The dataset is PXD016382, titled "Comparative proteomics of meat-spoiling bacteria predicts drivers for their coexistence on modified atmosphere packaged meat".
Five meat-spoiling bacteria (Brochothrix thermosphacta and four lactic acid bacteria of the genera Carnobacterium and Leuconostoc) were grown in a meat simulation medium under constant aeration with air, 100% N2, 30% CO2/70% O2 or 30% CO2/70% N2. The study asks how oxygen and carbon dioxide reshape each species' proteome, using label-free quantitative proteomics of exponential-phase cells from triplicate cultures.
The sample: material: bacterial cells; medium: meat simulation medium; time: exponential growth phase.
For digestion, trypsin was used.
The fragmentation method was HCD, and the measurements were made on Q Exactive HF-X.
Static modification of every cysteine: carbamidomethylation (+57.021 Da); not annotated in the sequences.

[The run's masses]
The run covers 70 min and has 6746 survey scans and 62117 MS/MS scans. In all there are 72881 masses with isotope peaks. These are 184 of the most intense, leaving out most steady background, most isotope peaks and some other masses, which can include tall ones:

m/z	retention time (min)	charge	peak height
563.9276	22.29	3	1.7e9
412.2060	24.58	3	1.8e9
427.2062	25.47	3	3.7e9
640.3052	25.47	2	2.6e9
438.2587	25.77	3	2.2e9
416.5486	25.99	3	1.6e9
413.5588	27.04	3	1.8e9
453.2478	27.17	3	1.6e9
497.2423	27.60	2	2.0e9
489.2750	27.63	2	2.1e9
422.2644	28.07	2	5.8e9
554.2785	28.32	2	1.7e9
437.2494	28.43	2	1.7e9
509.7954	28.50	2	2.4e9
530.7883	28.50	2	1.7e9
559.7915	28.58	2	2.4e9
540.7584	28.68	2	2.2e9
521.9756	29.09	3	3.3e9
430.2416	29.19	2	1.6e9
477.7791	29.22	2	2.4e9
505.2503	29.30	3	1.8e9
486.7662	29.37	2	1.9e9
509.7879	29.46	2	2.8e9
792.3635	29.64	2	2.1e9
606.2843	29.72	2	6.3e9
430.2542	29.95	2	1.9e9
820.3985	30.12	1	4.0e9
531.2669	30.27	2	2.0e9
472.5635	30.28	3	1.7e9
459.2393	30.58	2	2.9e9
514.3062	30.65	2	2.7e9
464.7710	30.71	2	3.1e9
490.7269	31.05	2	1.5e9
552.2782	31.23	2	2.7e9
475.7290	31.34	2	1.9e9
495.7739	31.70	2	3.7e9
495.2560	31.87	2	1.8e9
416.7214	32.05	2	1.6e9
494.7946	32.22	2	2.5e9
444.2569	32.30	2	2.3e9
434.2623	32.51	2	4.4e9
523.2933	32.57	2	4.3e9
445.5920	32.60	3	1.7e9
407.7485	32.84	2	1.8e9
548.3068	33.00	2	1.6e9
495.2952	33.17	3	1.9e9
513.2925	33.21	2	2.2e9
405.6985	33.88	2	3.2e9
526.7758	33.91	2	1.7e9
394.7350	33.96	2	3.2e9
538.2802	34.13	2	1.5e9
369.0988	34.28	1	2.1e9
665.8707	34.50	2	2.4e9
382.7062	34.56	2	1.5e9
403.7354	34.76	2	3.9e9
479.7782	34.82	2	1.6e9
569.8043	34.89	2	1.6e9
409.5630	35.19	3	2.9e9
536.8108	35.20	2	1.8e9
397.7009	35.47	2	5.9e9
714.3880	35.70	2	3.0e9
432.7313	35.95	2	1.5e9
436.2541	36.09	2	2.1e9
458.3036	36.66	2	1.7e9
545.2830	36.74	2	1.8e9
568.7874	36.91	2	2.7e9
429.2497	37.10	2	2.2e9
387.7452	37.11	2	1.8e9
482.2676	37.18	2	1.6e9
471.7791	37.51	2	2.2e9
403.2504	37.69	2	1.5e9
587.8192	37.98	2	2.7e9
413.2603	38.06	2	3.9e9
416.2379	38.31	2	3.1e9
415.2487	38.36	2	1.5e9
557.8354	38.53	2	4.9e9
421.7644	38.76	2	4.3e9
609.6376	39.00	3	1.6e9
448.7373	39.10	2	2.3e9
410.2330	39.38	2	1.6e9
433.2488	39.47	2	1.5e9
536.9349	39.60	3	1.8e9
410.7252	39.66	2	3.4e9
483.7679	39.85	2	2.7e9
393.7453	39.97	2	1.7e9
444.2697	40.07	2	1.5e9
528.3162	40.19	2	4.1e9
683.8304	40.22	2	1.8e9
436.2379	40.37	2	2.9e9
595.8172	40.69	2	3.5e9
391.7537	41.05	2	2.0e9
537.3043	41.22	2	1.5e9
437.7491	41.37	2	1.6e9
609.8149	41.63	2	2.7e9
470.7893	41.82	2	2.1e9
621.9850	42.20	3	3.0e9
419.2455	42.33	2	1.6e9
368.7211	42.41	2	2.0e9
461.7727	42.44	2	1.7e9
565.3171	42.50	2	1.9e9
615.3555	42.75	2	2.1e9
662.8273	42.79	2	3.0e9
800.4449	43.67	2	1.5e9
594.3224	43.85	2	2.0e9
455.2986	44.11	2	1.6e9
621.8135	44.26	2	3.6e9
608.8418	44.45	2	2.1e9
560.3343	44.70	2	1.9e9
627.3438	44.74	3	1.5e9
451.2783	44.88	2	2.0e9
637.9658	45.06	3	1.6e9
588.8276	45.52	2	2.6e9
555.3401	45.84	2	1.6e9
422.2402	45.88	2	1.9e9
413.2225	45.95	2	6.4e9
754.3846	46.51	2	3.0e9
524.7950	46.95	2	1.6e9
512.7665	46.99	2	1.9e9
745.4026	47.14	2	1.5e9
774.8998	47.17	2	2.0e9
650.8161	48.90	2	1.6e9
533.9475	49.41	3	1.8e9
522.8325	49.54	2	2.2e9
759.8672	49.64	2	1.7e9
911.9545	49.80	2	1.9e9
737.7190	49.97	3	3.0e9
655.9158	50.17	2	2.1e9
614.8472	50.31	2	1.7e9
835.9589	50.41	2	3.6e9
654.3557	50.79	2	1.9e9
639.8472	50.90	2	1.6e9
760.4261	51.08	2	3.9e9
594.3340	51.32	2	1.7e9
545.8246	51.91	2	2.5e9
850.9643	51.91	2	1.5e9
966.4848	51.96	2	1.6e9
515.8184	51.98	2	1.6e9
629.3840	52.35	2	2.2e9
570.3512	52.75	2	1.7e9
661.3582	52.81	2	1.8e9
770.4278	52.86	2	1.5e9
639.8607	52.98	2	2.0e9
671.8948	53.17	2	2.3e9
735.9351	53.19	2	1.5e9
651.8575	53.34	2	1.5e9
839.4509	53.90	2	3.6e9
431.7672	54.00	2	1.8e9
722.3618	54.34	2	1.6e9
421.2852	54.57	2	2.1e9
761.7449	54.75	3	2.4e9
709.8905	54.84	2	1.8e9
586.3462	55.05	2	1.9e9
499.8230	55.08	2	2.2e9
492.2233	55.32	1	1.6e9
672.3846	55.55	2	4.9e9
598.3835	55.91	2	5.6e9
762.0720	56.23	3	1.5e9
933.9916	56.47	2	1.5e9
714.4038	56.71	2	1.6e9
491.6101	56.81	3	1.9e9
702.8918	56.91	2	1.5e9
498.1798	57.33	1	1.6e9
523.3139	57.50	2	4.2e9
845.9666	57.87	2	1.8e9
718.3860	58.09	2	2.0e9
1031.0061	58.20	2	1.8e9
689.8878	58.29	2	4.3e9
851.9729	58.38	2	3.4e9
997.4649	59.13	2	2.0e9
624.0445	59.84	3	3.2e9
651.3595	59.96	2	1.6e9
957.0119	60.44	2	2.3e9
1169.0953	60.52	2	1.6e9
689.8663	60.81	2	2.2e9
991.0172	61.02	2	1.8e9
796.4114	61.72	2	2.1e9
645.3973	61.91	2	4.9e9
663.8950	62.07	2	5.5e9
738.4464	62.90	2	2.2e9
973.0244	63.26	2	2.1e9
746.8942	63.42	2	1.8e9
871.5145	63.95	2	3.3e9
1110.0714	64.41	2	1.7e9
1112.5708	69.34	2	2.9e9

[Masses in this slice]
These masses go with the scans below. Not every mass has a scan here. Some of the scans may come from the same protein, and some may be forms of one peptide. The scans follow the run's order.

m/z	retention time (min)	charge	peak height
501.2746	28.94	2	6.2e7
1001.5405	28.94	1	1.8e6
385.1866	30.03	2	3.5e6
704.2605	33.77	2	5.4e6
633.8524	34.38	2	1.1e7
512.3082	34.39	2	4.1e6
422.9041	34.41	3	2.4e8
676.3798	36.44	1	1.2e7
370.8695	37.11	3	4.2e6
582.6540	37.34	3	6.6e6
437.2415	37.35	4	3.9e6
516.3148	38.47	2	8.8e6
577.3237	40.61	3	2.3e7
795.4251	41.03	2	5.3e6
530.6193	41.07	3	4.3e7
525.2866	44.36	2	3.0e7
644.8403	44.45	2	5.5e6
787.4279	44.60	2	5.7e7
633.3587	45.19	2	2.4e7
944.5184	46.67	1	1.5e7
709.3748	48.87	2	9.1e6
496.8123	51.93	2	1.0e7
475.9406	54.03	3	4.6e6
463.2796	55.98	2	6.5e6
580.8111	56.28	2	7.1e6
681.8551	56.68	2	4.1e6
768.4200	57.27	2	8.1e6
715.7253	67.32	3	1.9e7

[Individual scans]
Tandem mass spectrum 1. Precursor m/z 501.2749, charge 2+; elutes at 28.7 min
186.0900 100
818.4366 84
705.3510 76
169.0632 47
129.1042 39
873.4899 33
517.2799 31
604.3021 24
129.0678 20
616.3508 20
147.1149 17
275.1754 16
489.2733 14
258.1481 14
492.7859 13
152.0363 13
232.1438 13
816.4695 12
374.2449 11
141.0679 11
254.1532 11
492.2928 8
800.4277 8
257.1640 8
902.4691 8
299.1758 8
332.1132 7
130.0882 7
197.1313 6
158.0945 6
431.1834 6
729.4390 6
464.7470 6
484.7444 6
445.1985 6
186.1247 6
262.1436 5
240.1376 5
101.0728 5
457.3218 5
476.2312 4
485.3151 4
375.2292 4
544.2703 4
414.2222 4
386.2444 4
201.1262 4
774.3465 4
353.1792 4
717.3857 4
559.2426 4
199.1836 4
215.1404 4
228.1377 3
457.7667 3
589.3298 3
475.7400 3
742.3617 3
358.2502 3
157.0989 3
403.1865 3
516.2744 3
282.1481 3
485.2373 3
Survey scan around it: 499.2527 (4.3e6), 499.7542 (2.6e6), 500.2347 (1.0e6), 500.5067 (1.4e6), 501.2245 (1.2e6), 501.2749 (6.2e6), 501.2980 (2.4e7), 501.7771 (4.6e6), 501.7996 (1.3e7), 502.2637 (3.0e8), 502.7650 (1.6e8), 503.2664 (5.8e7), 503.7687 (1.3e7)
Peak identities: 147.1149 y1; 262.1436 y2; 375.2292 y3; 589.3298 y5; 717.3857 y6; 902.4691 y8; 157.0989 b2; 130.0882 y1-NH3; 414.2222 y7-H2O²⁺; 129.1042 a2; 257.1640 a3; 101.0728 imm(Q)
Possible peptides:
- VGQQDVIDK	90%
Source protein: DNA helicase RecQ (recQ, A0A7Z8G3H6)
Apparently also in the isolation window: KGSLVGVEGR/2 at m/z 501.30, with 186.1247 b2; 232.1438 y2; 386.2444 b4; 485.3151 b5; 517.2799 y5; 616.3508 y6; 729.4390 y7; 816.4695 y8; 873.4899 y9

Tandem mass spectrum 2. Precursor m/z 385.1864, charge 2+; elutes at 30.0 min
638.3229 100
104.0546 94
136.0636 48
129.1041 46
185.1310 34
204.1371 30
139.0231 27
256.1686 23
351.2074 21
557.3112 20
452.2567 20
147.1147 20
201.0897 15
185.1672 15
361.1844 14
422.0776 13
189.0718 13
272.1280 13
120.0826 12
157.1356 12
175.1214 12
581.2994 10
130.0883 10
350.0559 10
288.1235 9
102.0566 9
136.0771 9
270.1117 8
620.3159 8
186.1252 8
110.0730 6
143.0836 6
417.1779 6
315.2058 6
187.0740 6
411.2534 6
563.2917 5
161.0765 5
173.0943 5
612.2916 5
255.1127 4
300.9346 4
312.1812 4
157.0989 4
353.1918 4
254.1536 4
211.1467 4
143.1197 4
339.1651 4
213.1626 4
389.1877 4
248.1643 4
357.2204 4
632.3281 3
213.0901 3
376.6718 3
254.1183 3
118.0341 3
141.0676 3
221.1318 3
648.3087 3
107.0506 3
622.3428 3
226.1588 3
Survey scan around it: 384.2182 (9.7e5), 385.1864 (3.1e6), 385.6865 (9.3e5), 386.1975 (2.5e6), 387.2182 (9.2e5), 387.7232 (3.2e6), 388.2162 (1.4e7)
Peak identities: 147.1147 y1; 204.1371 y2; 351.2074 y3; 452.2567 y4; 581.2994 y5; 638.3229 y6; 189.0718 b2; 129.1041 y1-H2O; 130.0883 y1-NH3; 186.1252 y2-H2O; 563.2917 y5-H2O; 620.3159 y6-H2O; 161.0765 a2; 376.6718 precursor-NH3²⁺; 187.0740 int GE; 270.1117 int GET-H2O; 288.1235 int GET; 102.0566 imm(E); 104.0546 imm(M); 120.0826 imm(F)
Possible peptides:
- MGETFGK	99%
Source protein: DNA helicase RecQ (recQ, A0A7Z8G3H6)

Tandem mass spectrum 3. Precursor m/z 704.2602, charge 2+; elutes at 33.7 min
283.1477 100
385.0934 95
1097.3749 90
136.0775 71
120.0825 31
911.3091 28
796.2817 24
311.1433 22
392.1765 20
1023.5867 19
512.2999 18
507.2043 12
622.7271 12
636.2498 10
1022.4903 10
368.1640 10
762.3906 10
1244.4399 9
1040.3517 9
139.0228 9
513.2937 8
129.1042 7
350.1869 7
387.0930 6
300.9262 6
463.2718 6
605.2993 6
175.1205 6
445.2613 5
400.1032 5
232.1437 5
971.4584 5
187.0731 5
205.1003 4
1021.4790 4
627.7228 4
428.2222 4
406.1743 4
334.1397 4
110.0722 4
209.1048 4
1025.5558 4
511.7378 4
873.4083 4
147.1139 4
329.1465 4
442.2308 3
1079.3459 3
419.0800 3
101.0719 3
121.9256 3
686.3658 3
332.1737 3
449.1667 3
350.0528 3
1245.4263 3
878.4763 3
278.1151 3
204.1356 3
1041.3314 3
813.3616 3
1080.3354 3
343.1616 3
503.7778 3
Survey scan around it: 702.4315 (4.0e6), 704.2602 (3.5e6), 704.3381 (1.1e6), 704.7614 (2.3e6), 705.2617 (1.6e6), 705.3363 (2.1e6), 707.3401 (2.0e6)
Peak identities: 175.1205 y1; 232.1437 y2; 392.1765 y3; 507.2043 y4; 636.2498 y5; 796.2817 y6; 911.3091 y7; 1040.3517 y8; 1097.3749 y9; 1244.4399 y10; 622.7271 y10²⁺; 311.1433 b2; 368.1640 b3; 283.1477 a2; 187.0731 int GE; 205.1003 int FG; 120.0825 imm(F); 136.0775 imm(Y)
Possible peptides:
- YFGEDCEDCGR	99%
Source protein: DNA helicase RecQ (recQ, A0A7Z8G3H6)

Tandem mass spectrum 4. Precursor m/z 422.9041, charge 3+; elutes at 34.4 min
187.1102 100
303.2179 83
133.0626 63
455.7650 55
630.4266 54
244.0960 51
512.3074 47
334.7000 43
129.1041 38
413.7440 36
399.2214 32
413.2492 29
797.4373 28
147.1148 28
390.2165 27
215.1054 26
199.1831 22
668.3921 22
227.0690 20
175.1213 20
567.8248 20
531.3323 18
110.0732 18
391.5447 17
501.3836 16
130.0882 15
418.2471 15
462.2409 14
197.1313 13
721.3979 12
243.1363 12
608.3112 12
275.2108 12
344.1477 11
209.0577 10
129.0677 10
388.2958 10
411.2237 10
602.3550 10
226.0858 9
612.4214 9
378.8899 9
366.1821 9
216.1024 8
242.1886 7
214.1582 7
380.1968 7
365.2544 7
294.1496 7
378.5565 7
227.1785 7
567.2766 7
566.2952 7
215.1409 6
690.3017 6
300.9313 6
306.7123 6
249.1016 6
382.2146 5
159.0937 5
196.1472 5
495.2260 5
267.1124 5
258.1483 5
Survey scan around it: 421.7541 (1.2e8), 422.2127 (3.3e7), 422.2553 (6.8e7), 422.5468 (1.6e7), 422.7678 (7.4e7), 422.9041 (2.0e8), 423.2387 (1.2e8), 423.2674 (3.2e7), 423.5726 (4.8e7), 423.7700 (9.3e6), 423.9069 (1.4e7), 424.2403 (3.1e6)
Peak identities: 175.1213 y1; 303.2179 y2; 418.2471 y3; 531.3323 y4; 668.3921 y5; 334.7000 y5²⁺; 797.4373 y6; 399.2214 y6²⁺; 455.7650 y7²⁺; 512.3074 y8²⁺; 244.0960 b2; 390.2165 y6-H2O²⁺; 567.8248 y9-NH3²⁺; 226.0858 b2-H2O; 227.0690 b2-NH3; 216.1024 a2; 199.1831 int II-CO; 215.1409 int IE-CO; 227.1785 int II; 243.1363 int IE; 249.1016 int EH-H2O; 267.1124 int EH; 366.1821 int HLD; 380.1968 int IEH; 495.2260 int EHLD; 110.0732 imm(H)
Possible peptides:
- DQIIEHLDKR	99%
Source protein: Cyclic di-AMP binding protein CbpA (cbpA, A0A2R7ZVN0)

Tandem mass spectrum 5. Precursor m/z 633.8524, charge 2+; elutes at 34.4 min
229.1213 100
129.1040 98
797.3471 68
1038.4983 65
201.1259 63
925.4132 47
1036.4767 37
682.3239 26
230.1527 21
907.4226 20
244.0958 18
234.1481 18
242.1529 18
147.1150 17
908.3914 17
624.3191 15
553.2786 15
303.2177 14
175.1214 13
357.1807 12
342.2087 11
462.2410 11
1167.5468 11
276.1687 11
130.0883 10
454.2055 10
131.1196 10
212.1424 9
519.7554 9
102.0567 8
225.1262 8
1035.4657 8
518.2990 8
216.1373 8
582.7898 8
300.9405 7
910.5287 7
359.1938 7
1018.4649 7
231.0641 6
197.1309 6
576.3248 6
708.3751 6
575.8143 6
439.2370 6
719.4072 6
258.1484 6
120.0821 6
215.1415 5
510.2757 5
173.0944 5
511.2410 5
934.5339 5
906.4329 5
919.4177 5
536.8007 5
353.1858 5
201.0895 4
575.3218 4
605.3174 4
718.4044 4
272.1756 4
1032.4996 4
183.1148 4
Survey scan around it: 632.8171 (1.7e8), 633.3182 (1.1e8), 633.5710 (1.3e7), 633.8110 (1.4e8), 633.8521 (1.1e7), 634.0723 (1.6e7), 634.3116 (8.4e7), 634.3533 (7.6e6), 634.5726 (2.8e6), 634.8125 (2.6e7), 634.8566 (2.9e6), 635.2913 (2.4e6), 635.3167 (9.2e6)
The same neutral mass as scan 4, in a different charge state and at about the same time. The peaks in common include that scan's b2, y1 and y2.
Peak identities: 175.1214 y1; 303.2177 y2; 910.5287 y7; 244.0958 b2; 357.1807 b3; 102.0567 imm(E)
Possible peptides:
- DQIIEHLDKR	90%
Source protein: Cyclic di-AMP binding protein CbpA (cbpA, A0A2R7ZVN0)

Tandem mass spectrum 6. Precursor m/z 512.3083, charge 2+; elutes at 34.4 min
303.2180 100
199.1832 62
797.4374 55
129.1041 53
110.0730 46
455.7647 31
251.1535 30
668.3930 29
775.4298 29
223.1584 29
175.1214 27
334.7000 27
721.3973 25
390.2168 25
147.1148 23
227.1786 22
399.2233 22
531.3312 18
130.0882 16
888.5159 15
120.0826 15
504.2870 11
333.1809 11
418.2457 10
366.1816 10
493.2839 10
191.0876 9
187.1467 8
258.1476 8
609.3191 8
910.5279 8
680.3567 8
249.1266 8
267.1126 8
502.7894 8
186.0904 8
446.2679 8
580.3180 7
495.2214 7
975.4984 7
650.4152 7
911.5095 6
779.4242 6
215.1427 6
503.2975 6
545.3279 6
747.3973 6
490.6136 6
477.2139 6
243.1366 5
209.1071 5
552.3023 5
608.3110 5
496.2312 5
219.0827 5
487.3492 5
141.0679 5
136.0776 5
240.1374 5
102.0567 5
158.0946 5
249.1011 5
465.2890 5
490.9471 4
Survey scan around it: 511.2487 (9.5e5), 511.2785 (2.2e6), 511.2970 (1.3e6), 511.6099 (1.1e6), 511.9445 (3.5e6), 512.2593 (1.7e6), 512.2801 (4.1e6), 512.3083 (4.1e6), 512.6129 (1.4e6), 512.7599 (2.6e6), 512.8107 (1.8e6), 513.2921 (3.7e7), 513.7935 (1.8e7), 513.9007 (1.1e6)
Relative to scan 5, the neutral mass is about 243.09 Da lighter. Shared peaks include that scan's y1, y2 and y7.
Peak identities: 175.1214 y1; 303.2180 y2; 418.2457 y3; 531.3312 y4; 668.3930 y5; 334.7000 y5²⁺; 797.4374 y6; 399.2233 y6²⁺; 910.5279 y7; 455.7647 y7²⁺; 227.1786 b2; 493.2839 b4; 721.3973 b6; 158.0946 y1-NH3; 779.4242 y6-H2O; 390.2168 y6-H2O²⁺; 199.1832 a2; 465.2890 a4; 503.2975 precursor-H2O²⁺; 215.1427 int IE-CO; 223.1584 int HL-CO; 243.1366 int IE; 249.1011 int EH-H2O; 251.1535 int HL; 267.1126 int EH; 366.1816 int HLD; 102.0567 imm(E); 110.0730 imm(H)
Possible peptides:
- IIEHLDKR	99%
Source protein: Cyclic di-AMP binding protein CbpA (cbpA, A0A2R7ZVN0)

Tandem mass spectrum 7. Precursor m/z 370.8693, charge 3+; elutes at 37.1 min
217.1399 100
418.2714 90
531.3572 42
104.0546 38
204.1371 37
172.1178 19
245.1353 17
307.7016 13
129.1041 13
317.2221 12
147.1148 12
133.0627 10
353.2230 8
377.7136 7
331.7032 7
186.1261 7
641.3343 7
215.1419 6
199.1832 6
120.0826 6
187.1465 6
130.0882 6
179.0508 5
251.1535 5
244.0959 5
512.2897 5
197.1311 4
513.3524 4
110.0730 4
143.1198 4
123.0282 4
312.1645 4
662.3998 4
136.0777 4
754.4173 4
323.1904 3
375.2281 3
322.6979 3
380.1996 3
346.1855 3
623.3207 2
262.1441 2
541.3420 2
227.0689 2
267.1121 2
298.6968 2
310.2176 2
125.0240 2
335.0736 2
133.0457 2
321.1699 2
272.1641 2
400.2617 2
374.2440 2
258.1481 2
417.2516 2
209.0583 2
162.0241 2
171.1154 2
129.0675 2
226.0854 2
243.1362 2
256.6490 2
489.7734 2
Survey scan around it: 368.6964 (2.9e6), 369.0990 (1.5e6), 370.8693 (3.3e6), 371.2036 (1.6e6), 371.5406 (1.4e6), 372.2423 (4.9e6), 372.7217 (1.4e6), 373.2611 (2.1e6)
Against scan 5, the neutral mass is about 156.10 Da lighter. The peaks in common include that scan's b2. Moved by the same mass: that scan's y2 to 147.1148 (y1 here), y7 to 754.4173 (y6 here).
Peak identities: 147.1148 y1; 262.1441 y2; 375.2281 y3; 512.2897 y4; 256.6490 y4²⁺; 641.3343 y5; 321.1699 y5²⁺; 754.4173 y6; 377.7136 y6²⁺; 244.0959 b2; 129.1041 y1-H2O; 130.0882 y1-NH3; 623.3207 y5-H2O; 312.1645 y5-H2O²⁺; 489.7734 y8-NH3²⁺; 226.0854 b2-H2O; 227.0689 b2-NH3; 110.0730 imm(H)
Possible peptides:
- DQIIEHLDK	90%
Source protein: Cyclic di-AMP binding protein CbpA (cbpA, A0A2R7ZVN0)

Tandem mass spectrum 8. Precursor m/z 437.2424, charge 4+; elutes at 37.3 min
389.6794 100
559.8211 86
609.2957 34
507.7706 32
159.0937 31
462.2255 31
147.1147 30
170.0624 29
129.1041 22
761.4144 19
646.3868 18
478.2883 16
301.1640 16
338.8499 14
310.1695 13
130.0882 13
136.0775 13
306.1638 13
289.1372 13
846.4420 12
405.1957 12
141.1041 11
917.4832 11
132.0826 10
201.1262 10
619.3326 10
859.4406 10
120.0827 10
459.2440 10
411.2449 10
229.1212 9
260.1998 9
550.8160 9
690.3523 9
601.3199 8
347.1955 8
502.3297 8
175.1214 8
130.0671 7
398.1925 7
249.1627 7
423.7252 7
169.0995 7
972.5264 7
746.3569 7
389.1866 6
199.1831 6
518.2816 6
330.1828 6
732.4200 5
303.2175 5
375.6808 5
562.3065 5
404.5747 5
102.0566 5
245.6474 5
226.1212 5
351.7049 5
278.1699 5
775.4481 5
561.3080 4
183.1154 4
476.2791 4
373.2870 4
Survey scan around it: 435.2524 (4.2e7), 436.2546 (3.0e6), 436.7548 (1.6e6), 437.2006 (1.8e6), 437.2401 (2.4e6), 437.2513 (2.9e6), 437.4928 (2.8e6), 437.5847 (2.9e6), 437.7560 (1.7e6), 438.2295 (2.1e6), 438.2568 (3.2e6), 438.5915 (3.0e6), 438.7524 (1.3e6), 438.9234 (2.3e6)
Peak identities: 175.1214 y1; 303.2175 y2; 561.3080 y4; 690.3523 y5; 846.4420 y7; 423.7252 y7²⁺; 917.4832 y8; 459.2440 y8²⁺; 507.7706 y9²⁺; 338.8499 y9³⁺; 405.1957 b3; 518.2816 b4; 619.3326 b5; 310.1695 b5²⁺; 732.4200 b6; 601.3199 b5-H2O; 301.1640 b5-H2O²⁺; 226.1212 int PAG; 102.0566 imm(E)
Possible peptides:
- RTM[Oxidation]ITLPAGVEEEKR	99%
Source protein: Cyclic di-AMP binding protein CbpA (cbpA, A0A2R7ZVN0)

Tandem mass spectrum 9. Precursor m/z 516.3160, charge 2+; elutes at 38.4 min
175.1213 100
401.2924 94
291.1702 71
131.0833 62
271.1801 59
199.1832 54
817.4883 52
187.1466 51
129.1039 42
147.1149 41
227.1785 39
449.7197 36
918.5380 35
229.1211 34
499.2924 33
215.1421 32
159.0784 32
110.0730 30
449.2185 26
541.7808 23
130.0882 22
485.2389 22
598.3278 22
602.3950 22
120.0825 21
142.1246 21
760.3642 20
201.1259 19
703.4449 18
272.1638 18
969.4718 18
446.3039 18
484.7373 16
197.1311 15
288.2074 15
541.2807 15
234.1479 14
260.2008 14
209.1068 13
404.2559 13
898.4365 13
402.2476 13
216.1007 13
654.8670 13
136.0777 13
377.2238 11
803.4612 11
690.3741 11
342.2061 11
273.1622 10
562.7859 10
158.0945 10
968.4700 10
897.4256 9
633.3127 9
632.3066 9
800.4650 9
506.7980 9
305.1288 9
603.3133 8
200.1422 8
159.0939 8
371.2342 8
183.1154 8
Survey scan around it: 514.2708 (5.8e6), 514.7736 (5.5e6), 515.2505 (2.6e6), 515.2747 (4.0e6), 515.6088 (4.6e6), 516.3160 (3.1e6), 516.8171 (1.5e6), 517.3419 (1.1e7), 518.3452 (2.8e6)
Peak identities: 147.1149 y1; 260.2008 y2; 446.3039 y4; 602.3950 y6; 703.4449 y7; 817.4883 y8; 918.5380 y9; 215.1421 b2; 129.1039 y1-H2O; 130.0882 y1-NH3; 800.4650 y8-NH3; 197.1311 b2-H2O; 187.1466 a2
Possible peptides:
- ITNTGVSVLK	99%
Source protein: DNA helicase RecQ (recQ, A0A7Z8G3H6)

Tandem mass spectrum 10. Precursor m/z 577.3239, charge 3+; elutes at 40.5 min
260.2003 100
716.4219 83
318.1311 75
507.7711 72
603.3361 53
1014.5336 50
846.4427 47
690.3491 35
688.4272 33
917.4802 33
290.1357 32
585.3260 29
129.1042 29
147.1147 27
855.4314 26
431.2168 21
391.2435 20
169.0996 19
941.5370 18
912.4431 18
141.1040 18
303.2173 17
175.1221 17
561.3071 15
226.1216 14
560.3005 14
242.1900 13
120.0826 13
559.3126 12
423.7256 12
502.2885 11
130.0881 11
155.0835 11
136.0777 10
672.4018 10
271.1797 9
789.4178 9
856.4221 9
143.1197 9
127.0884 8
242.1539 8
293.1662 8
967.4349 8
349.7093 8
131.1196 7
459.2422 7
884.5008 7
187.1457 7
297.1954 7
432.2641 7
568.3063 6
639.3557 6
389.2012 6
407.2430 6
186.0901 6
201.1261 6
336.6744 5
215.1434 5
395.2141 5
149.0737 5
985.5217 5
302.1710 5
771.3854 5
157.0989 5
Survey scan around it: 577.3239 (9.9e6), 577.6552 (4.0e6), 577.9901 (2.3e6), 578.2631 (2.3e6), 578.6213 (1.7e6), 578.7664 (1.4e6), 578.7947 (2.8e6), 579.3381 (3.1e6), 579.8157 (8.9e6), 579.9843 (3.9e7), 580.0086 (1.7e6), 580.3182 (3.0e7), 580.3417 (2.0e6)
Against scan 8, this peptide measures about 15.99 Da lighter. The peaks in common include that scan's y2, y4, y5, y7, y7²⁺, y8, y8²⁺ and y9²⁺. Moved by the same mass, divided by the ion's charge: scan 8's b3 to 389.2012, b4 to 502.2885, b5 to 603.3361, b5²⁺ to 302.1710, b6 to 716.4219.
Peak identities: 175.1221 y1; 303.2173 y2; 432.2641 y3; 561.3071 y4; 690.3491 y5; 789.4178 y6; 395.2141 y6²⁺; 846.4427 y7; 423.7256 y7²⁺; 917.4802 y8; 459.2422 y8²⁺; 1014.5336 y9; 507.7711 y9²⁺; 389.2012 b3; 502.2885 b4; 603.3361 b5; 302.1710 b5²⁺; 716.4219 b6; 407.2430 b7²⁺; 941.5370 b9; 585.3260 b11²⁺; 336.6744 y5-H2O²⁺; 293.1662 b5-H2O²⁺; 349.7093 b6-H2O²⁺; 688.4272 a6; 129.1042 int GV-CO; 141.1040 int PA-CO; 157.0989 int GV; 169.0996 int PA; 187.1457 int IT-CO; 215.1434 int IT; 226.1216 int PAG
Possible peptides:
- RTMITLPAGVEEEKR	99%
Source protein: Cyclic di-AMP binding protein CbpA (cbpA, A0A2R7ZVN0)

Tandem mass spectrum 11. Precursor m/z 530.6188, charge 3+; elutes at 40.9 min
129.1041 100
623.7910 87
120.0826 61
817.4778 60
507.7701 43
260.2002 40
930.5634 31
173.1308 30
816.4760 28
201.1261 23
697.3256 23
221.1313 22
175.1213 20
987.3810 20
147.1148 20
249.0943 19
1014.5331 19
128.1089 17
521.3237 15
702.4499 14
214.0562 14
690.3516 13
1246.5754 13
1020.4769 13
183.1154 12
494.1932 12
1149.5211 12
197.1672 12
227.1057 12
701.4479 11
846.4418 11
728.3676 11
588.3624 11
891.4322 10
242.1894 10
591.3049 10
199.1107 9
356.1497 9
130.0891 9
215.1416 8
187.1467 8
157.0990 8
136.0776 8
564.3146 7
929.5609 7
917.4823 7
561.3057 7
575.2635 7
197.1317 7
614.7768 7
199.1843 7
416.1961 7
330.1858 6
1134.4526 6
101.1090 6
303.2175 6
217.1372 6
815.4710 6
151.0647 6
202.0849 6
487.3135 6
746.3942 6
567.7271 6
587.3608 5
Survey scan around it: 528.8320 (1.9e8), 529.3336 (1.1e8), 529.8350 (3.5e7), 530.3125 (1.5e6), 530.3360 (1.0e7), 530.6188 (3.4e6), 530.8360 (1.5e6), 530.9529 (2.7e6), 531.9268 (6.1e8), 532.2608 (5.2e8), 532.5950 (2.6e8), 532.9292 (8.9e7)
Compared with scan 8, the neutral mass is about 156.11 Da lighter. Recurring here: that scan's y1, y2, y4, y5, y7, y8 and y9²⁺. Shifted by that mass: scan 8's b3 to 249.0943 (b2 here).
Peak identities: 175.1213 y1; 303.2175 y2; 561.3057 y4; 690.3516 y5; 846.4418 y7; 917.4823 y8; 1014.5331 y9; 507.7701 y9²⁺; 564.3146 y10²⁺; 249.0943 b2; 101.1090 imm(K)
Possible peptides:
- TM[Oxidation]ITLPAGVEEEKR	90%
Source protein: Cyclic di-AMP binding protein CbpA (cbpA, A0A2R7ZVN0)

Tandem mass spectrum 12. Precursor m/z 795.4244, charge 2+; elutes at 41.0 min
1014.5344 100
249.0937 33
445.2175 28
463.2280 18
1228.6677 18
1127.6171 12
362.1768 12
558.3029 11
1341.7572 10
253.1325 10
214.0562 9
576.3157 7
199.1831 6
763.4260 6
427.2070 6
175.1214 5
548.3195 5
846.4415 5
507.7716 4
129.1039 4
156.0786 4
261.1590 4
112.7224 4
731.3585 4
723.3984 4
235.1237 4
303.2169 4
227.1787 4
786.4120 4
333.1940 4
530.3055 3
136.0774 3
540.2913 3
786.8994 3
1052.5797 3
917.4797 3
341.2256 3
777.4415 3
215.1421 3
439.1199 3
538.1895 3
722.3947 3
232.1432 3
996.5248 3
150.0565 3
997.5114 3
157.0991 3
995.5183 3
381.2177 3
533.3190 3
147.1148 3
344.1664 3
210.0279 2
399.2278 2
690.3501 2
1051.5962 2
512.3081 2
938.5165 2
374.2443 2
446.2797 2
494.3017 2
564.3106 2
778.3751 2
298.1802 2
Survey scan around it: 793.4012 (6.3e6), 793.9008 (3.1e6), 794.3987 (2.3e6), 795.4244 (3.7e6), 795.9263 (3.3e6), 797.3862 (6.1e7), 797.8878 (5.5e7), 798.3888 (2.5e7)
The same neutral mass as scan 11, in a different charge state and at about the same time. Recurring here: scan 11's y1, y2, y5, y7, y8, y9, y9²⁺ and y10²⁺.
Peak identities: 175.1214 y1; 303.2169 y2; 690.3501 y5; 846.4415 y7; 917.4797 y8; 1014.5344 y9; 507.7716 y9²⁺; 1127.6171 y10; 564.3106 y10²⁺; 1228.6677 y11; 1341.7572 y12; 249.0937 b2; 362.1768 b3; 463.2280 b4; 576.3157 b5; 996.5248 y9-H2O; 997.5114 y9-NH3; 298.1802 b3-CH4SO; 344.1664 b3-H2O; 399.2278 b4-CH4SO; 445.2175 b4-H2O; 558.3029 b5-H2O; 548.3195 a5; 763.4260 precursor-CH4SO²⁺; 786.4120 precursor-H2O²⁺; 129.1039 int GV-CO; 157.0991 int GV; 215.1421 int IT
Possible peptides:
- TM[Oxidation]ITLPAGVEEEKR	99%
Source protein: Cyclic di-AMP binding protein CbpA (cbpA, A0A2R7ZVN0)

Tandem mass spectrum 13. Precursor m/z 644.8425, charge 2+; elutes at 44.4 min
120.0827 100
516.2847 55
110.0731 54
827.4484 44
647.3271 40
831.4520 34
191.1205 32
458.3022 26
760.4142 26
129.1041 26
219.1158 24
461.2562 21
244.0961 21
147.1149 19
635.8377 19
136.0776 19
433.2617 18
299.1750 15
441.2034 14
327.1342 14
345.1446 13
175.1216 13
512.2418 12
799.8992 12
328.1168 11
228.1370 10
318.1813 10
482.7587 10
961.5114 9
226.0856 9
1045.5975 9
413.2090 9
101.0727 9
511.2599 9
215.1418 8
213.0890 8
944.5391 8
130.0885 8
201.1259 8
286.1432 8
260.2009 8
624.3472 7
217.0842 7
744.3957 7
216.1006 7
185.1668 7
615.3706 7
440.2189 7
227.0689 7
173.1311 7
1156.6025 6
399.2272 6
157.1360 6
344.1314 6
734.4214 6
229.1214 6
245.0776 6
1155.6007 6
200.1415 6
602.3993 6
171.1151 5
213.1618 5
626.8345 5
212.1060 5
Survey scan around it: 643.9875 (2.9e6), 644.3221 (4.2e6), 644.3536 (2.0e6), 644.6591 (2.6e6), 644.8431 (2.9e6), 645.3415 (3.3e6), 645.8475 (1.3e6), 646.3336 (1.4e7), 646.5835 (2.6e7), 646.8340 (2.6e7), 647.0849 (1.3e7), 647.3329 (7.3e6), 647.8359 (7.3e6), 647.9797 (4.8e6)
Peak identities: 147.1149 y1; 318.1813 y4; 516.2847 y6; 647.3271 y7; 760.4142 y8; 831.4520 y9; 944.5391 y10; 244.0961 b2; 345.1446 b3; 129.1041 y1-H2O; 130.0885 y1-NH3; 226.0856 b2-H2O; 227.0689 b2-NH3; 327.1342 b3-H2O; 328.1168 b3-NH3; 440.2189 b4-H2O; 441.2034 b4-NH3; 511.2599 b5-H2O; 512.2418 b5-NH3; 624.3472 b6-H2O; 101.0727 a1; 216.1006 a2; 635.8377 precursor-H2O²⁺
Possible peptides:
- QDTLAIMPTGGGK	99%
Source protein: DNA helicase RecQ (recQ, A0A7Z8G3H6)

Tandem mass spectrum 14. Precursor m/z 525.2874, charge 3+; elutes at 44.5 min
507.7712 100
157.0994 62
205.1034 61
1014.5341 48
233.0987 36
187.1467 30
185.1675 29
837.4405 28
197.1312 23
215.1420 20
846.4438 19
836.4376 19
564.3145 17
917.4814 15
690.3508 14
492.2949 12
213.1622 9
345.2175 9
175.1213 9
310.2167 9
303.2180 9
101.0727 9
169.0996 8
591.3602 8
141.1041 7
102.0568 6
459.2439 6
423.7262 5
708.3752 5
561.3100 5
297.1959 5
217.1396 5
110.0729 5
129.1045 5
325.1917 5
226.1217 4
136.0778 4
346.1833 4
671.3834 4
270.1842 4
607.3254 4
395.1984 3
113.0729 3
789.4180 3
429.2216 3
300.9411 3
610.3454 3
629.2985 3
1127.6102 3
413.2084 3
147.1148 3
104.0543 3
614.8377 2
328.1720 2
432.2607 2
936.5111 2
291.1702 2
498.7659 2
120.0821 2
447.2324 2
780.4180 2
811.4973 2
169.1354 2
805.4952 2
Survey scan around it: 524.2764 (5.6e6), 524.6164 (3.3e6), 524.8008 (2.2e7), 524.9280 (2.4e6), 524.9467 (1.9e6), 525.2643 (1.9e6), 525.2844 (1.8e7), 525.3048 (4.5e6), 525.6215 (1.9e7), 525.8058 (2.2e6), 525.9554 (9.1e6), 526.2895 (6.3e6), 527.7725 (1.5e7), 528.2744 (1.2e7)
Compared with scan 12, the neutral mass is about 15.99 Da lighter. The peaks in common include scan 12's y2, y5, y7, y8, y9, y9²⁺, y10 and y10²⁺. Moved by the same mass: scan 12's b2 to 233.0987, b3 to 346.1833, b4 to 447.2324.
Peak identities: 175.1213 y1; 303.2180 y2; 432.2607 y3; 561.3100 y4; 690.3508 y5; 789.4180 y6; 846.4438 y7; 423.7262 y7²⁺; 917.4814 y8; 459.2439 y8²⁺; 1014.5341 y9; 507.7712 y9²⁺; 1127.6102 y10; 564.3145 y10²⁺; 614.8377 y11²⁺; 671.3834 y12²⁺; 233.0987 b2; 346.1833 b3; 447.2324 b4; 498.7659 y9-H2O²⁺; 328.1720 b3-H2O; 429.2216 b4-H2O; 205.1034 a2; 129.1045 int GV-CO; 141.1041 int PA-CO; 157.0994 int GV; 169.0996 int PA; 187.1467 int IT-CO; 197.1312 int IT-H2O; 215.1420 int IT; 226.1217 int PAG; 325.1917 int PAGV; 102.0568 imm(E); 104.0543 imm(M)
Possible peptides:
- TMITLPAGVEEEKR	99%
Source protein: Cyclic di-AMP binding protein CbpA (cbpA, A0A2R7ZVN0)

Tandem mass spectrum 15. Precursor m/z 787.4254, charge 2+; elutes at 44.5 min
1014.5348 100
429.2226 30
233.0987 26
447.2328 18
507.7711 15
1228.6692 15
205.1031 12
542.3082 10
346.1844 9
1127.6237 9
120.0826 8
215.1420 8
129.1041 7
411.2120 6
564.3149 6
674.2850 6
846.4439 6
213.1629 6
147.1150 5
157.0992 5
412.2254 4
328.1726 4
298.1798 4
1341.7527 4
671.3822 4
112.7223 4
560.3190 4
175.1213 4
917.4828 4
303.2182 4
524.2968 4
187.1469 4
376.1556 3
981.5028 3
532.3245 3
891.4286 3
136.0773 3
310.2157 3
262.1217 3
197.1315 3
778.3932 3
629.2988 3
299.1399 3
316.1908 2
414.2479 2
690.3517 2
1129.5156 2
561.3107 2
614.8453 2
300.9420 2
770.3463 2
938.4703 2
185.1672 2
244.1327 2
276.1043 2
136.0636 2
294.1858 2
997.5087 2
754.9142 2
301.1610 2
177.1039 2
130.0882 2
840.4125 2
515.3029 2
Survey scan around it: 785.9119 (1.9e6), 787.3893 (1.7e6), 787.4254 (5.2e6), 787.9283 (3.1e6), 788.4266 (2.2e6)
Same neutral mass as scan 14, in a different charge state and at about the same time. The peaks in common include that scan's y7, y8, y9, y9²⁺, y10, y10²⁺, y11²⁺ and y12²⁺.
Peak identities: 175.1213 y1; 303.2182 y2; 561.3107 y4; 690.3517 y5; 846.4439 y7; 917.4828 y8; 1014.5348 y9; 507.7711 y9²⁺; 1127.6237 y10; 564.3149 y10²⁺; 1228.6692 y11; 614.8453 y11²⁺; 1341.7527 y12; 671.3822 y12²⁺; 233.0987 b2; 346.1844 b3; 447.2328 b4; 560.3190 b5; 414.2479 y3-H2O; 997.5087 y9-NH3; 328.1726 b3-H2O; 429.2226 b4-H2O; 542.3082 b5-H2O; 205.1031 a2; 532.3245 a5; 129.1041 int GV-CO; 157.0992 int GV; 187.1469 int IT-CO; 197.1315 int IT-H2O; 215.1420 int IT
Possible peptides:
- TMITLPAGVEEEKR	99%
Source protein: Cyclic di-AMP binding protein CbpA (cbpA, A0A2R7ZVN0)

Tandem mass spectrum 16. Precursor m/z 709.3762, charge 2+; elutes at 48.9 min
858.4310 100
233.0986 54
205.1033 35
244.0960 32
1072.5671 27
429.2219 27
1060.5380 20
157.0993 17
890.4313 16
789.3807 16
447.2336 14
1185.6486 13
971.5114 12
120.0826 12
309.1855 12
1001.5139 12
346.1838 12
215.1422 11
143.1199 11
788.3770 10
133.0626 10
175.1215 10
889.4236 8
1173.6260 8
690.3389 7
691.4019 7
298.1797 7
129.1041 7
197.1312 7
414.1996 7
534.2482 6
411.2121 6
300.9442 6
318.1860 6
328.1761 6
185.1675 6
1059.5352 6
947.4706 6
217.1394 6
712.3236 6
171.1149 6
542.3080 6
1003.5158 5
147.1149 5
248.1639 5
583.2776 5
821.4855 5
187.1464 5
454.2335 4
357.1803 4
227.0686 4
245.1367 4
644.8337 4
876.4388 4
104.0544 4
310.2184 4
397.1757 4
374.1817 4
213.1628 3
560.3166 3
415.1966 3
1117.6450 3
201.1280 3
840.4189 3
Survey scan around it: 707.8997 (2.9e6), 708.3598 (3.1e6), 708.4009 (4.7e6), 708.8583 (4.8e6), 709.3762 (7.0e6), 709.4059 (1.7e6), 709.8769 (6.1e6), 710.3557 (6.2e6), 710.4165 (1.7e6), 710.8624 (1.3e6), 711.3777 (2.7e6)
Relative to scan 15, the neutral mass is about 156.10 Da lighter. Recurring here: scan 15's b2, b3, b4 and b5. Moved by the same mass: that scan's y2 to 147.1149 (y1 here), y5 to 534.2482 (y4 here), y7 to 690.3389 (y6 here), y9 to 858.4310 (y8 here), y10 to 971.5114 (y9 here).
Peak identities: 147.1149 y1; 534.2482 y4; 690.3389 y6; 858.4310 y8; 971.5114 y9; 1072.5671 y10; 1185.6486 y11; 233.0986 b2; 346.1838 b3; 447.2336 b4; 560.3166 b5; 129.1041 y1-H2O; 840.4189 y8-H2O; 328.1761 b3-H2O; 429.2219 b4-H2O; 542.3080 b5-H2O; 205.1033 a2; 318.1860 a3; 157.0993 int GV; 187.1464 int IT-CO; 197.1312 int IT-H2O; 215.1422 int IT; 217.1394 int MI-CO; 245.1367 int MI; 454.2335 int PAGVE; 583.2776 int PAGVEE; 104.0544 imm(M)
Possible peptides:
- TMITLPAGVEEEK	99%
Source protein: Cyclic di-AMP binding protein CbpA (cbpA, A0A2R7ZVN0)
Apparently also in the isolation window: DQLGITPQSWDR/2 at m/z 708.36, with 175.1215 y1; 244.0960 b2; 357.1803 b3; 788.3770 y6; 889.4236 y7; 1059.5352 y9

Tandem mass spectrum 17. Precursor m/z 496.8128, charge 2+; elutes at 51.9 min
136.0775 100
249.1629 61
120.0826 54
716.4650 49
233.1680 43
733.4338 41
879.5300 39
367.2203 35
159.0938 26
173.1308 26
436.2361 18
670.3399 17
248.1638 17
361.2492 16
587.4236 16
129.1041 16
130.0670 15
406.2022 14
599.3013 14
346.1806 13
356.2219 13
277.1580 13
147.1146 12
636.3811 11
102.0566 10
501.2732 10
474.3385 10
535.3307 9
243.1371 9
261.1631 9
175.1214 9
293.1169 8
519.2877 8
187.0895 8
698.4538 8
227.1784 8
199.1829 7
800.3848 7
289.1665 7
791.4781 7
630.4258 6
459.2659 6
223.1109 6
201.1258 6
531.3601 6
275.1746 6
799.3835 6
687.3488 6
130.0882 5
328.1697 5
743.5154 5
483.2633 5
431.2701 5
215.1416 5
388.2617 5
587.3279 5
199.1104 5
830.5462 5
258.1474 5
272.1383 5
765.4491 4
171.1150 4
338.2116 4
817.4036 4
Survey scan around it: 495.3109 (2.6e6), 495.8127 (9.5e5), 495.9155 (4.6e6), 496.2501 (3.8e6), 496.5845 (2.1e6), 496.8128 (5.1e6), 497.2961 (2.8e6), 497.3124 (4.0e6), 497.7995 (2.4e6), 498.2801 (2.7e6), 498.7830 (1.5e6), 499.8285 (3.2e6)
Peak identities: 147.1146 y1; 248.1638 y2; 361.2492 y3; 474.3385 y4; 587.4236 y5; 716.4650 y6; 879.5300 y7; 277.1580 b2; 406.2022 b3; 519.2877 b4; 129.1041 y1-H2O; 130.0882 y1-NH3; 698.4538 y6-H2O; 501.2732 b4-H2O; 249.1629 a2; 338.2116 int ELL-H2O; 356.2219 int ELL; 102.0566 imm(E); 136.0775 imm(Y)
Possible peptides:
- IYELLLTK	99%
Source protein: DNA helicase RecQ (recQ, A0A7Z8G3H6)
Apparently also in the isolation window: KGDSLWEAYFNR/3 at m/z 495.92, with 175.1214 y1; 289.1665 y2; 436.2361 y3; 599.3013 y4; 670.3399 y5; 799.3835 y6

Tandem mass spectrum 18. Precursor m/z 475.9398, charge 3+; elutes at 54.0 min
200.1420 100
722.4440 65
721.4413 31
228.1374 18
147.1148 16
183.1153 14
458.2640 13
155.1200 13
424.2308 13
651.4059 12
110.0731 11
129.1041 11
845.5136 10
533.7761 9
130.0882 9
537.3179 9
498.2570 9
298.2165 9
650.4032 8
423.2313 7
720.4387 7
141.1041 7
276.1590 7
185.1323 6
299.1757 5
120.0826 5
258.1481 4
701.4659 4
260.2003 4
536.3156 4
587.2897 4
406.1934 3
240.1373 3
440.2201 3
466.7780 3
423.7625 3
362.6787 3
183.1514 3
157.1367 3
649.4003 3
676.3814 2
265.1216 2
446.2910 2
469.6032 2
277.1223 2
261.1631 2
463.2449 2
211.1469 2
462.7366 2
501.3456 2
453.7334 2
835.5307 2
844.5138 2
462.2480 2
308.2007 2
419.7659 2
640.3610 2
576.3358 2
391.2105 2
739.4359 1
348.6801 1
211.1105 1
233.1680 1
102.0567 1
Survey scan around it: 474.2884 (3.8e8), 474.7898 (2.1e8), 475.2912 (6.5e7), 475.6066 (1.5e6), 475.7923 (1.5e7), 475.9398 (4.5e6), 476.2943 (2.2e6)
Peak identities: 147.1148 y1; 501.3456 y5; 228.1374 b2; 299.1757 b3; 462.7366 b8²⁺; 129.1041 y1-H2O; 130.0882 y1-NH3; 211.1105 b2-NH3; 453.7334 b8-H2O²⁺; 200.1420 a2; 469.6032 precursor-H2O³⁺; 298.2165 int LIA; 102.0567 imm(E)
Possible peptides:
- NLAENRPEGLIAK as its M+1 isotope	20%
- FQTTAQNKFVIK as its M+1 isotope	10%
More than one peptide fits the precursor and some of the fragments.

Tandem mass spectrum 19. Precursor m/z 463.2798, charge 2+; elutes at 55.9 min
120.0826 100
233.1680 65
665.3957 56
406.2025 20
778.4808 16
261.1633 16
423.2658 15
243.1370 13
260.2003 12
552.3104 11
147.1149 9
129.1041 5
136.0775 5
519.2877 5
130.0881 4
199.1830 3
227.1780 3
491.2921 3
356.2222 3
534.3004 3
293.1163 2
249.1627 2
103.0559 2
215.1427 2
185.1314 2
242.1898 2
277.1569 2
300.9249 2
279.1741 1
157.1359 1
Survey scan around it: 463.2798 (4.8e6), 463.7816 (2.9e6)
Peak identities: 147.1149 y1; 260.2003 y2; 423.2658 y3; 552.3104 y4; 665.3957 y5; 778.4808 y6; 261.1633 b2; 129.1041 y1-H2O; 130.0881 y1-NH3; 242.1898 y2-H2O; 534.3004 y4-H2O; 233.1680 a2; 199.1830 int LL-CO; 215.1427 int LE-CO; 227.1780 int LL; 243.1370 int LE; 249.1627 int YL-CO; 277.1569 int YL; 293.1163 int EY; 356.2222 int LLE; 406.2025 int LEY; 519.2877 int LLEY; 120.0826 imm(F); 136.0775 imm(Y)
Possible peptides:
- FLLEYLK	99%
Source protein: DNA helicase RecQ (recQ, A0A7Z8G3H6)

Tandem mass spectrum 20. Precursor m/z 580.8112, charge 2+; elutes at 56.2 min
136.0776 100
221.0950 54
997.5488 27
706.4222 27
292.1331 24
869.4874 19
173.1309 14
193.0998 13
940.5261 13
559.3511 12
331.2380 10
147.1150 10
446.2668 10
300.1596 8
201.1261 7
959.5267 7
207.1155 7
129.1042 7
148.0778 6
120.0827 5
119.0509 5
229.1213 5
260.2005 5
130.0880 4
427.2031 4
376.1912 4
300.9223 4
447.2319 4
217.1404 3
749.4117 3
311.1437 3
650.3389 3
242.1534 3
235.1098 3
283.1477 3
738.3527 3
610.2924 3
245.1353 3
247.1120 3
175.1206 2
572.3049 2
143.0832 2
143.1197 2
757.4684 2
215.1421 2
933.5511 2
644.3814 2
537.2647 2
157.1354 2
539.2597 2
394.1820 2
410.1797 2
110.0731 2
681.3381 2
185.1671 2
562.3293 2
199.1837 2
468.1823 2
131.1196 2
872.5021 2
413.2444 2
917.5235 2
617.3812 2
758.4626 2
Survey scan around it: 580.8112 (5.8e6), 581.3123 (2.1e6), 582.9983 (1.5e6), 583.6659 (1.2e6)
Peak identities: 147.1150 y1; 260.2005 y2; 331.2380 y3; 446.2668 y4; 559.3511 y5; 706.4222 y6; 869.4874 y7; 940.5261 y8; 997.5488 y9; 221.0950 b2; 292.1331 b3; 129.1042 y1-H2O; 130.0880 y1-NH3; 193.0998 a2; 201.1261 int LD-CO; 207.1155 int AY-CO; 229.1213 int LD; 235.1098 int AY; 283.1477 int YF-CO; 300.1596 int LDA; 311.1437 int YF; 376.1912 int FLD; 413.2444 int LDAL; 447.2319 int FLDA; 539.2597 int YFLD; 120.0827 imm(F); 136.0776 imm(Y)
Possible peptides:
- YGAYFLDALK	99%
Source protein: DNA helicase RecQ (recQ, A0A7Z8G3H6)

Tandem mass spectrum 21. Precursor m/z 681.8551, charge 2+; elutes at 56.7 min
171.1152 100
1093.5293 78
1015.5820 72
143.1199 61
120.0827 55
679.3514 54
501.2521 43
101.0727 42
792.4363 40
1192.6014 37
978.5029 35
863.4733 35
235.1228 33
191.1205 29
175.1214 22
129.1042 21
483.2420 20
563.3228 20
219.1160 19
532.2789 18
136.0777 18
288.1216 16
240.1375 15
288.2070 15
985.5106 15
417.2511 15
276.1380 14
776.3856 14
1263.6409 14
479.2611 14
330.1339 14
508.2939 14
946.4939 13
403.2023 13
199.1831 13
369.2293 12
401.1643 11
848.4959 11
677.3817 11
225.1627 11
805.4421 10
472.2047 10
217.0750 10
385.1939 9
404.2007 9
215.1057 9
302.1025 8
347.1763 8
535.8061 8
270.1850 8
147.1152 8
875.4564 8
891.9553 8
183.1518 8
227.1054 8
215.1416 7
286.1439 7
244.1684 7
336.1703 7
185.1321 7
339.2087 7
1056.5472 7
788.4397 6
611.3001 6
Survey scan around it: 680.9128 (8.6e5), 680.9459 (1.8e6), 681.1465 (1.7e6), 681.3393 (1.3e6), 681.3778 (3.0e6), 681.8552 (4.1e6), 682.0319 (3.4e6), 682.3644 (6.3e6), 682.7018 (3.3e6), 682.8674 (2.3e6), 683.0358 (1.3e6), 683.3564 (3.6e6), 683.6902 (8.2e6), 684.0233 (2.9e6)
Peak identities: 175.1214 y1; 288.2070 y2; 417.2511 y3; 532.2789 y4; 679.3514 y5; 792.4363 y6; 863.4733 y7; 978.5029 y8; 1093.5293 y9; 1192.6014 y10; 1263.6409 y11; 171.1152 b2; 270.1850 b3; 143.1199 a2; 185.1321 int AL; 215.1057 int VD; 286.1439 int AVD; 302.1025 int DDA; 330.1339 int VDD; 120.0827 imm(F)
Possible peptides:
- VAVDDALFDELR	99%
Source protein: DNA helicase RecQ (recQ, A0A7Z8G3H6)
Apparently also in the isolation window: AFQPLQNFLQR/2 at m/z 681.38, with 219.1160 b2; 347.1763 b3; 677.3817 y5; 805.4421 y6; 946.4939 b8; 1015.5820 y8

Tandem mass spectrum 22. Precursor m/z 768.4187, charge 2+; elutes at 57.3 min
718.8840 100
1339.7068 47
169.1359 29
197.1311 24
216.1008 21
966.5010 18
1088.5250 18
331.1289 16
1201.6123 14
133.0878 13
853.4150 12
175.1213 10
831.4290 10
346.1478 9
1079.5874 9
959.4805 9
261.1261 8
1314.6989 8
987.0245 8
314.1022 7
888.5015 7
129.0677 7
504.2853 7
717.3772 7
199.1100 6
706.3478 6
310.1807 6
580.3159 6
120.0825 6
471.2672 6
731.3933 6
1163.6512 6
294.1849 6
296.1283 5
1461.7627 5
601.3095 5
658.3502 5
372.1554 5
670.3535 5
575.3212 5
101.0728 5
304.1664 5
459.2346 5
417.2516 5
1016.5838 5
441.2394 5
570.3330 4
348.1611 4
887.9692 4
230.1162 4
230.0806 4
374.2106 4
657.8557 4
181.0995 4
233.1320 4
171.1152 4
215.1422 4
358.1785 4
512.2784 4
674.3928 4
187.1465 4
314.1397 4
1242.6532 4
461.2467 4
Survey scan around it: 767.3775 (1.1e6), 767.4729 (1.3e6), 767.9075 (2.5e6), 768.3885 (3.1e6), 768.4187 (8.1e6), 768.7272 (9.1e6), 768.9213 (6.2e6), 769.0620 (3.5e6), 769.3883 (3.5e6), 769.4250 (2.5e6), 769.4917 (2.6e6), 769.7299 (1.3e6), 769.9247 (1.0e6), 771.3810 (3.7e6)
Peak identities: 175.1213 y1; 504.2853 y4; 706.3478 y6; 853.4150 y7; 966.5010 y8; 1079.5874 y9; 1242.6532 y10; 1339.7068 y11; 670.3535 y11²⁺; 718.8840 y12²⁺; 197.1311 b2; 294.1849 b3; 570.3330 b5; 169.1359 a2; 233.1320 int PY-CO; 261.1261 int PY; 358.1785 int PPY; 374.2106 int PYI; 471.2672 int PPYI; 120.0825 imm(F)
Possible peptides:
- VPPYIIFSDESLR	99%
Source protein: DNA helicase RecQ (recQ, A0A7Z8G3H6)
Apparently also in the isolation window: TNDPTIEAFLIENQHYIER/3 at m/z 768.39, with 216.1008 b2; 304.1664 y2; 331.1289 b3; 417.2516 y3; 580.3159 y4; 717.3772 y5; 959.4805 y7; 1088.5250 y8; 1201.6123 y9; 1314.6989 y10; 1461.7627 y11

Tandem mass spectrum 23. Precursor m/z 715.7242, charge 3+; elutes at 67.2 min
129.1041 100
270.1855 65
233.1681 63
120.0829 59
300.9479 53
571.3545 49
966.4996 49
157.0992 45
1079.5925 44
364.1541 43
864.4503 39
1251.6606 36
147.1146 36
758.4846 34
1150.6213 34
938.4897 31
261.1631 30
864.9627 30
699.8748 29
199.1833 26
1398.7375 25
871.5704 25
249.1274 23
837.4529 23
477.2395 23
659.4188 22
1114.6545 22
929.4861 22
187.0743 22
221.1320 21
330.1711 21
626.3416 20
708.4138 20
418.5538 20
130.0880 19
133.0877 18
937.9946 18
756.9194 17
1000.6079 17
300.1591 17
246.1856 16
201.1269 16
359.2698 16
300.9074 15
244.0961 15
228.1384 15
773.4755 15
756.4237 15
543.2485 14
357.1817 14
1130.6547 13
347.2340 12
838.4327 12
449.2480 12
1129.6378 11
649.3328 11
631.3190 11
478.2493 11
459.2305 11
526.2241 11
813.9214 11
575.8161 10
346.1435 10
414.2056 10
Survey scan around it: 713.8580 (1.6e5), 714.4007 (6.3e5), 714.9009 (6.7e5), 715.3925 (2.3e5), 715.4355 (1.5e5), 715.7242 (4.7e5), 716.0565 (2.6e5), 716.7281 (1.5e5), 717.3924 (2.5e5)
Peak identities: nothing assigned
Possible peptides: unidentified

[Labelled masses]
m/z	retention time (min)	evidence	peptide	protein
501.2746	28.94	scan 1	VGQQDVIDK	recQ
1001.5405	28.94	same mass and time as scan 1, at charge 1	VGQQDVIDK	recQ
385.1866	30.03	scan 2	MGETFGK	recQ
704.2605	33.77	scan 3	YFGEDCEDCGR	recQ
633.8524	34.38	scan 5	DQIIEHLDKR	cbpA
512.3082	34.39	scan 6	IIEHLDKR	cbpA
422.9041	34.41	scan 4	DQIIEHLDKR	cbpA
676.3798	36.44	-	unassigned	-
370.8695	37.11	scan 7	DQIIEHLDK	cbpA
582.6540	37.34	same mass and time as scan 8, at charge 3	RTM[Oxidation]ITLPAGVEEEKR	cbpA
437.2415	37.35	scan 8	RTM[Oxidation]ITLPAGVEEEKR	cbpA
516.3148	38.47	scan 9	ITNTGVSVLK	recQ
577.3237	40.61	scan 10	RTMITLPAGVEEEKR	cbpA
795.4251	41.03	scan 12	TM[Oxidation]ITLPAGVEEEKR	cbpA
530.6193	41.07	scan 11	TM[Oxidation]ITLPAGVEEEKR	cbpA
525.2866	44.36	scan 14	TMITLPAGVEEEKR	cbpA
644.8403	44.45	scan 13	QDTLAIMPTGGGK	recQ
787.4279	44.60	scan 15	TMITLPAGVEEEKR	cbpA
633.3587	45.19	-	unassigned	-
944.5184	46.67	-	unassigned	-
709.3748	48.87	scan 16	TMITLPAGVEEEK	cbpA
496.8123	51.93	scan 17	IYELLLTK	recQ
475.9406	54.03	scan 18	NLAENRPEGLIAK as its M+1 isotope (only a guess)	-
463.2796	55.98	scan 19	FLLEYLK	recQ
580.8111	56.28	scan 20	YGAYFLDALK	recQ
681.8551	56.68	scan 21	VAVDDALFDELR	recQ
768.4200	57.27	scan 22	VPPYIIFSDESLR	recQ
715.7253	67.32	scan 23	unassigned	-

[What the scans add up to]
- Scans 1, 2, 3, 9, 13, 17, 19, 20, 21 and 22: 10 peptides of DNA helicase RecQ (recQ, A0A7Z8G3H6). These scans cover residues 20-28, 33-45, 219-225, 245-252, 382-392, 419-425, 487-496, 512-523, 535-547 and 574-583 of its 590 residues.
- Scans 4, 5, 6, 7, 8, 10, 11, 12, 14, 15 and 16: 6 peptides of Cyclic di-AMP binding protein CbpA (cbpA, A0A2R7ZVN0). These scans cover residues 175-199 of its 213 residues.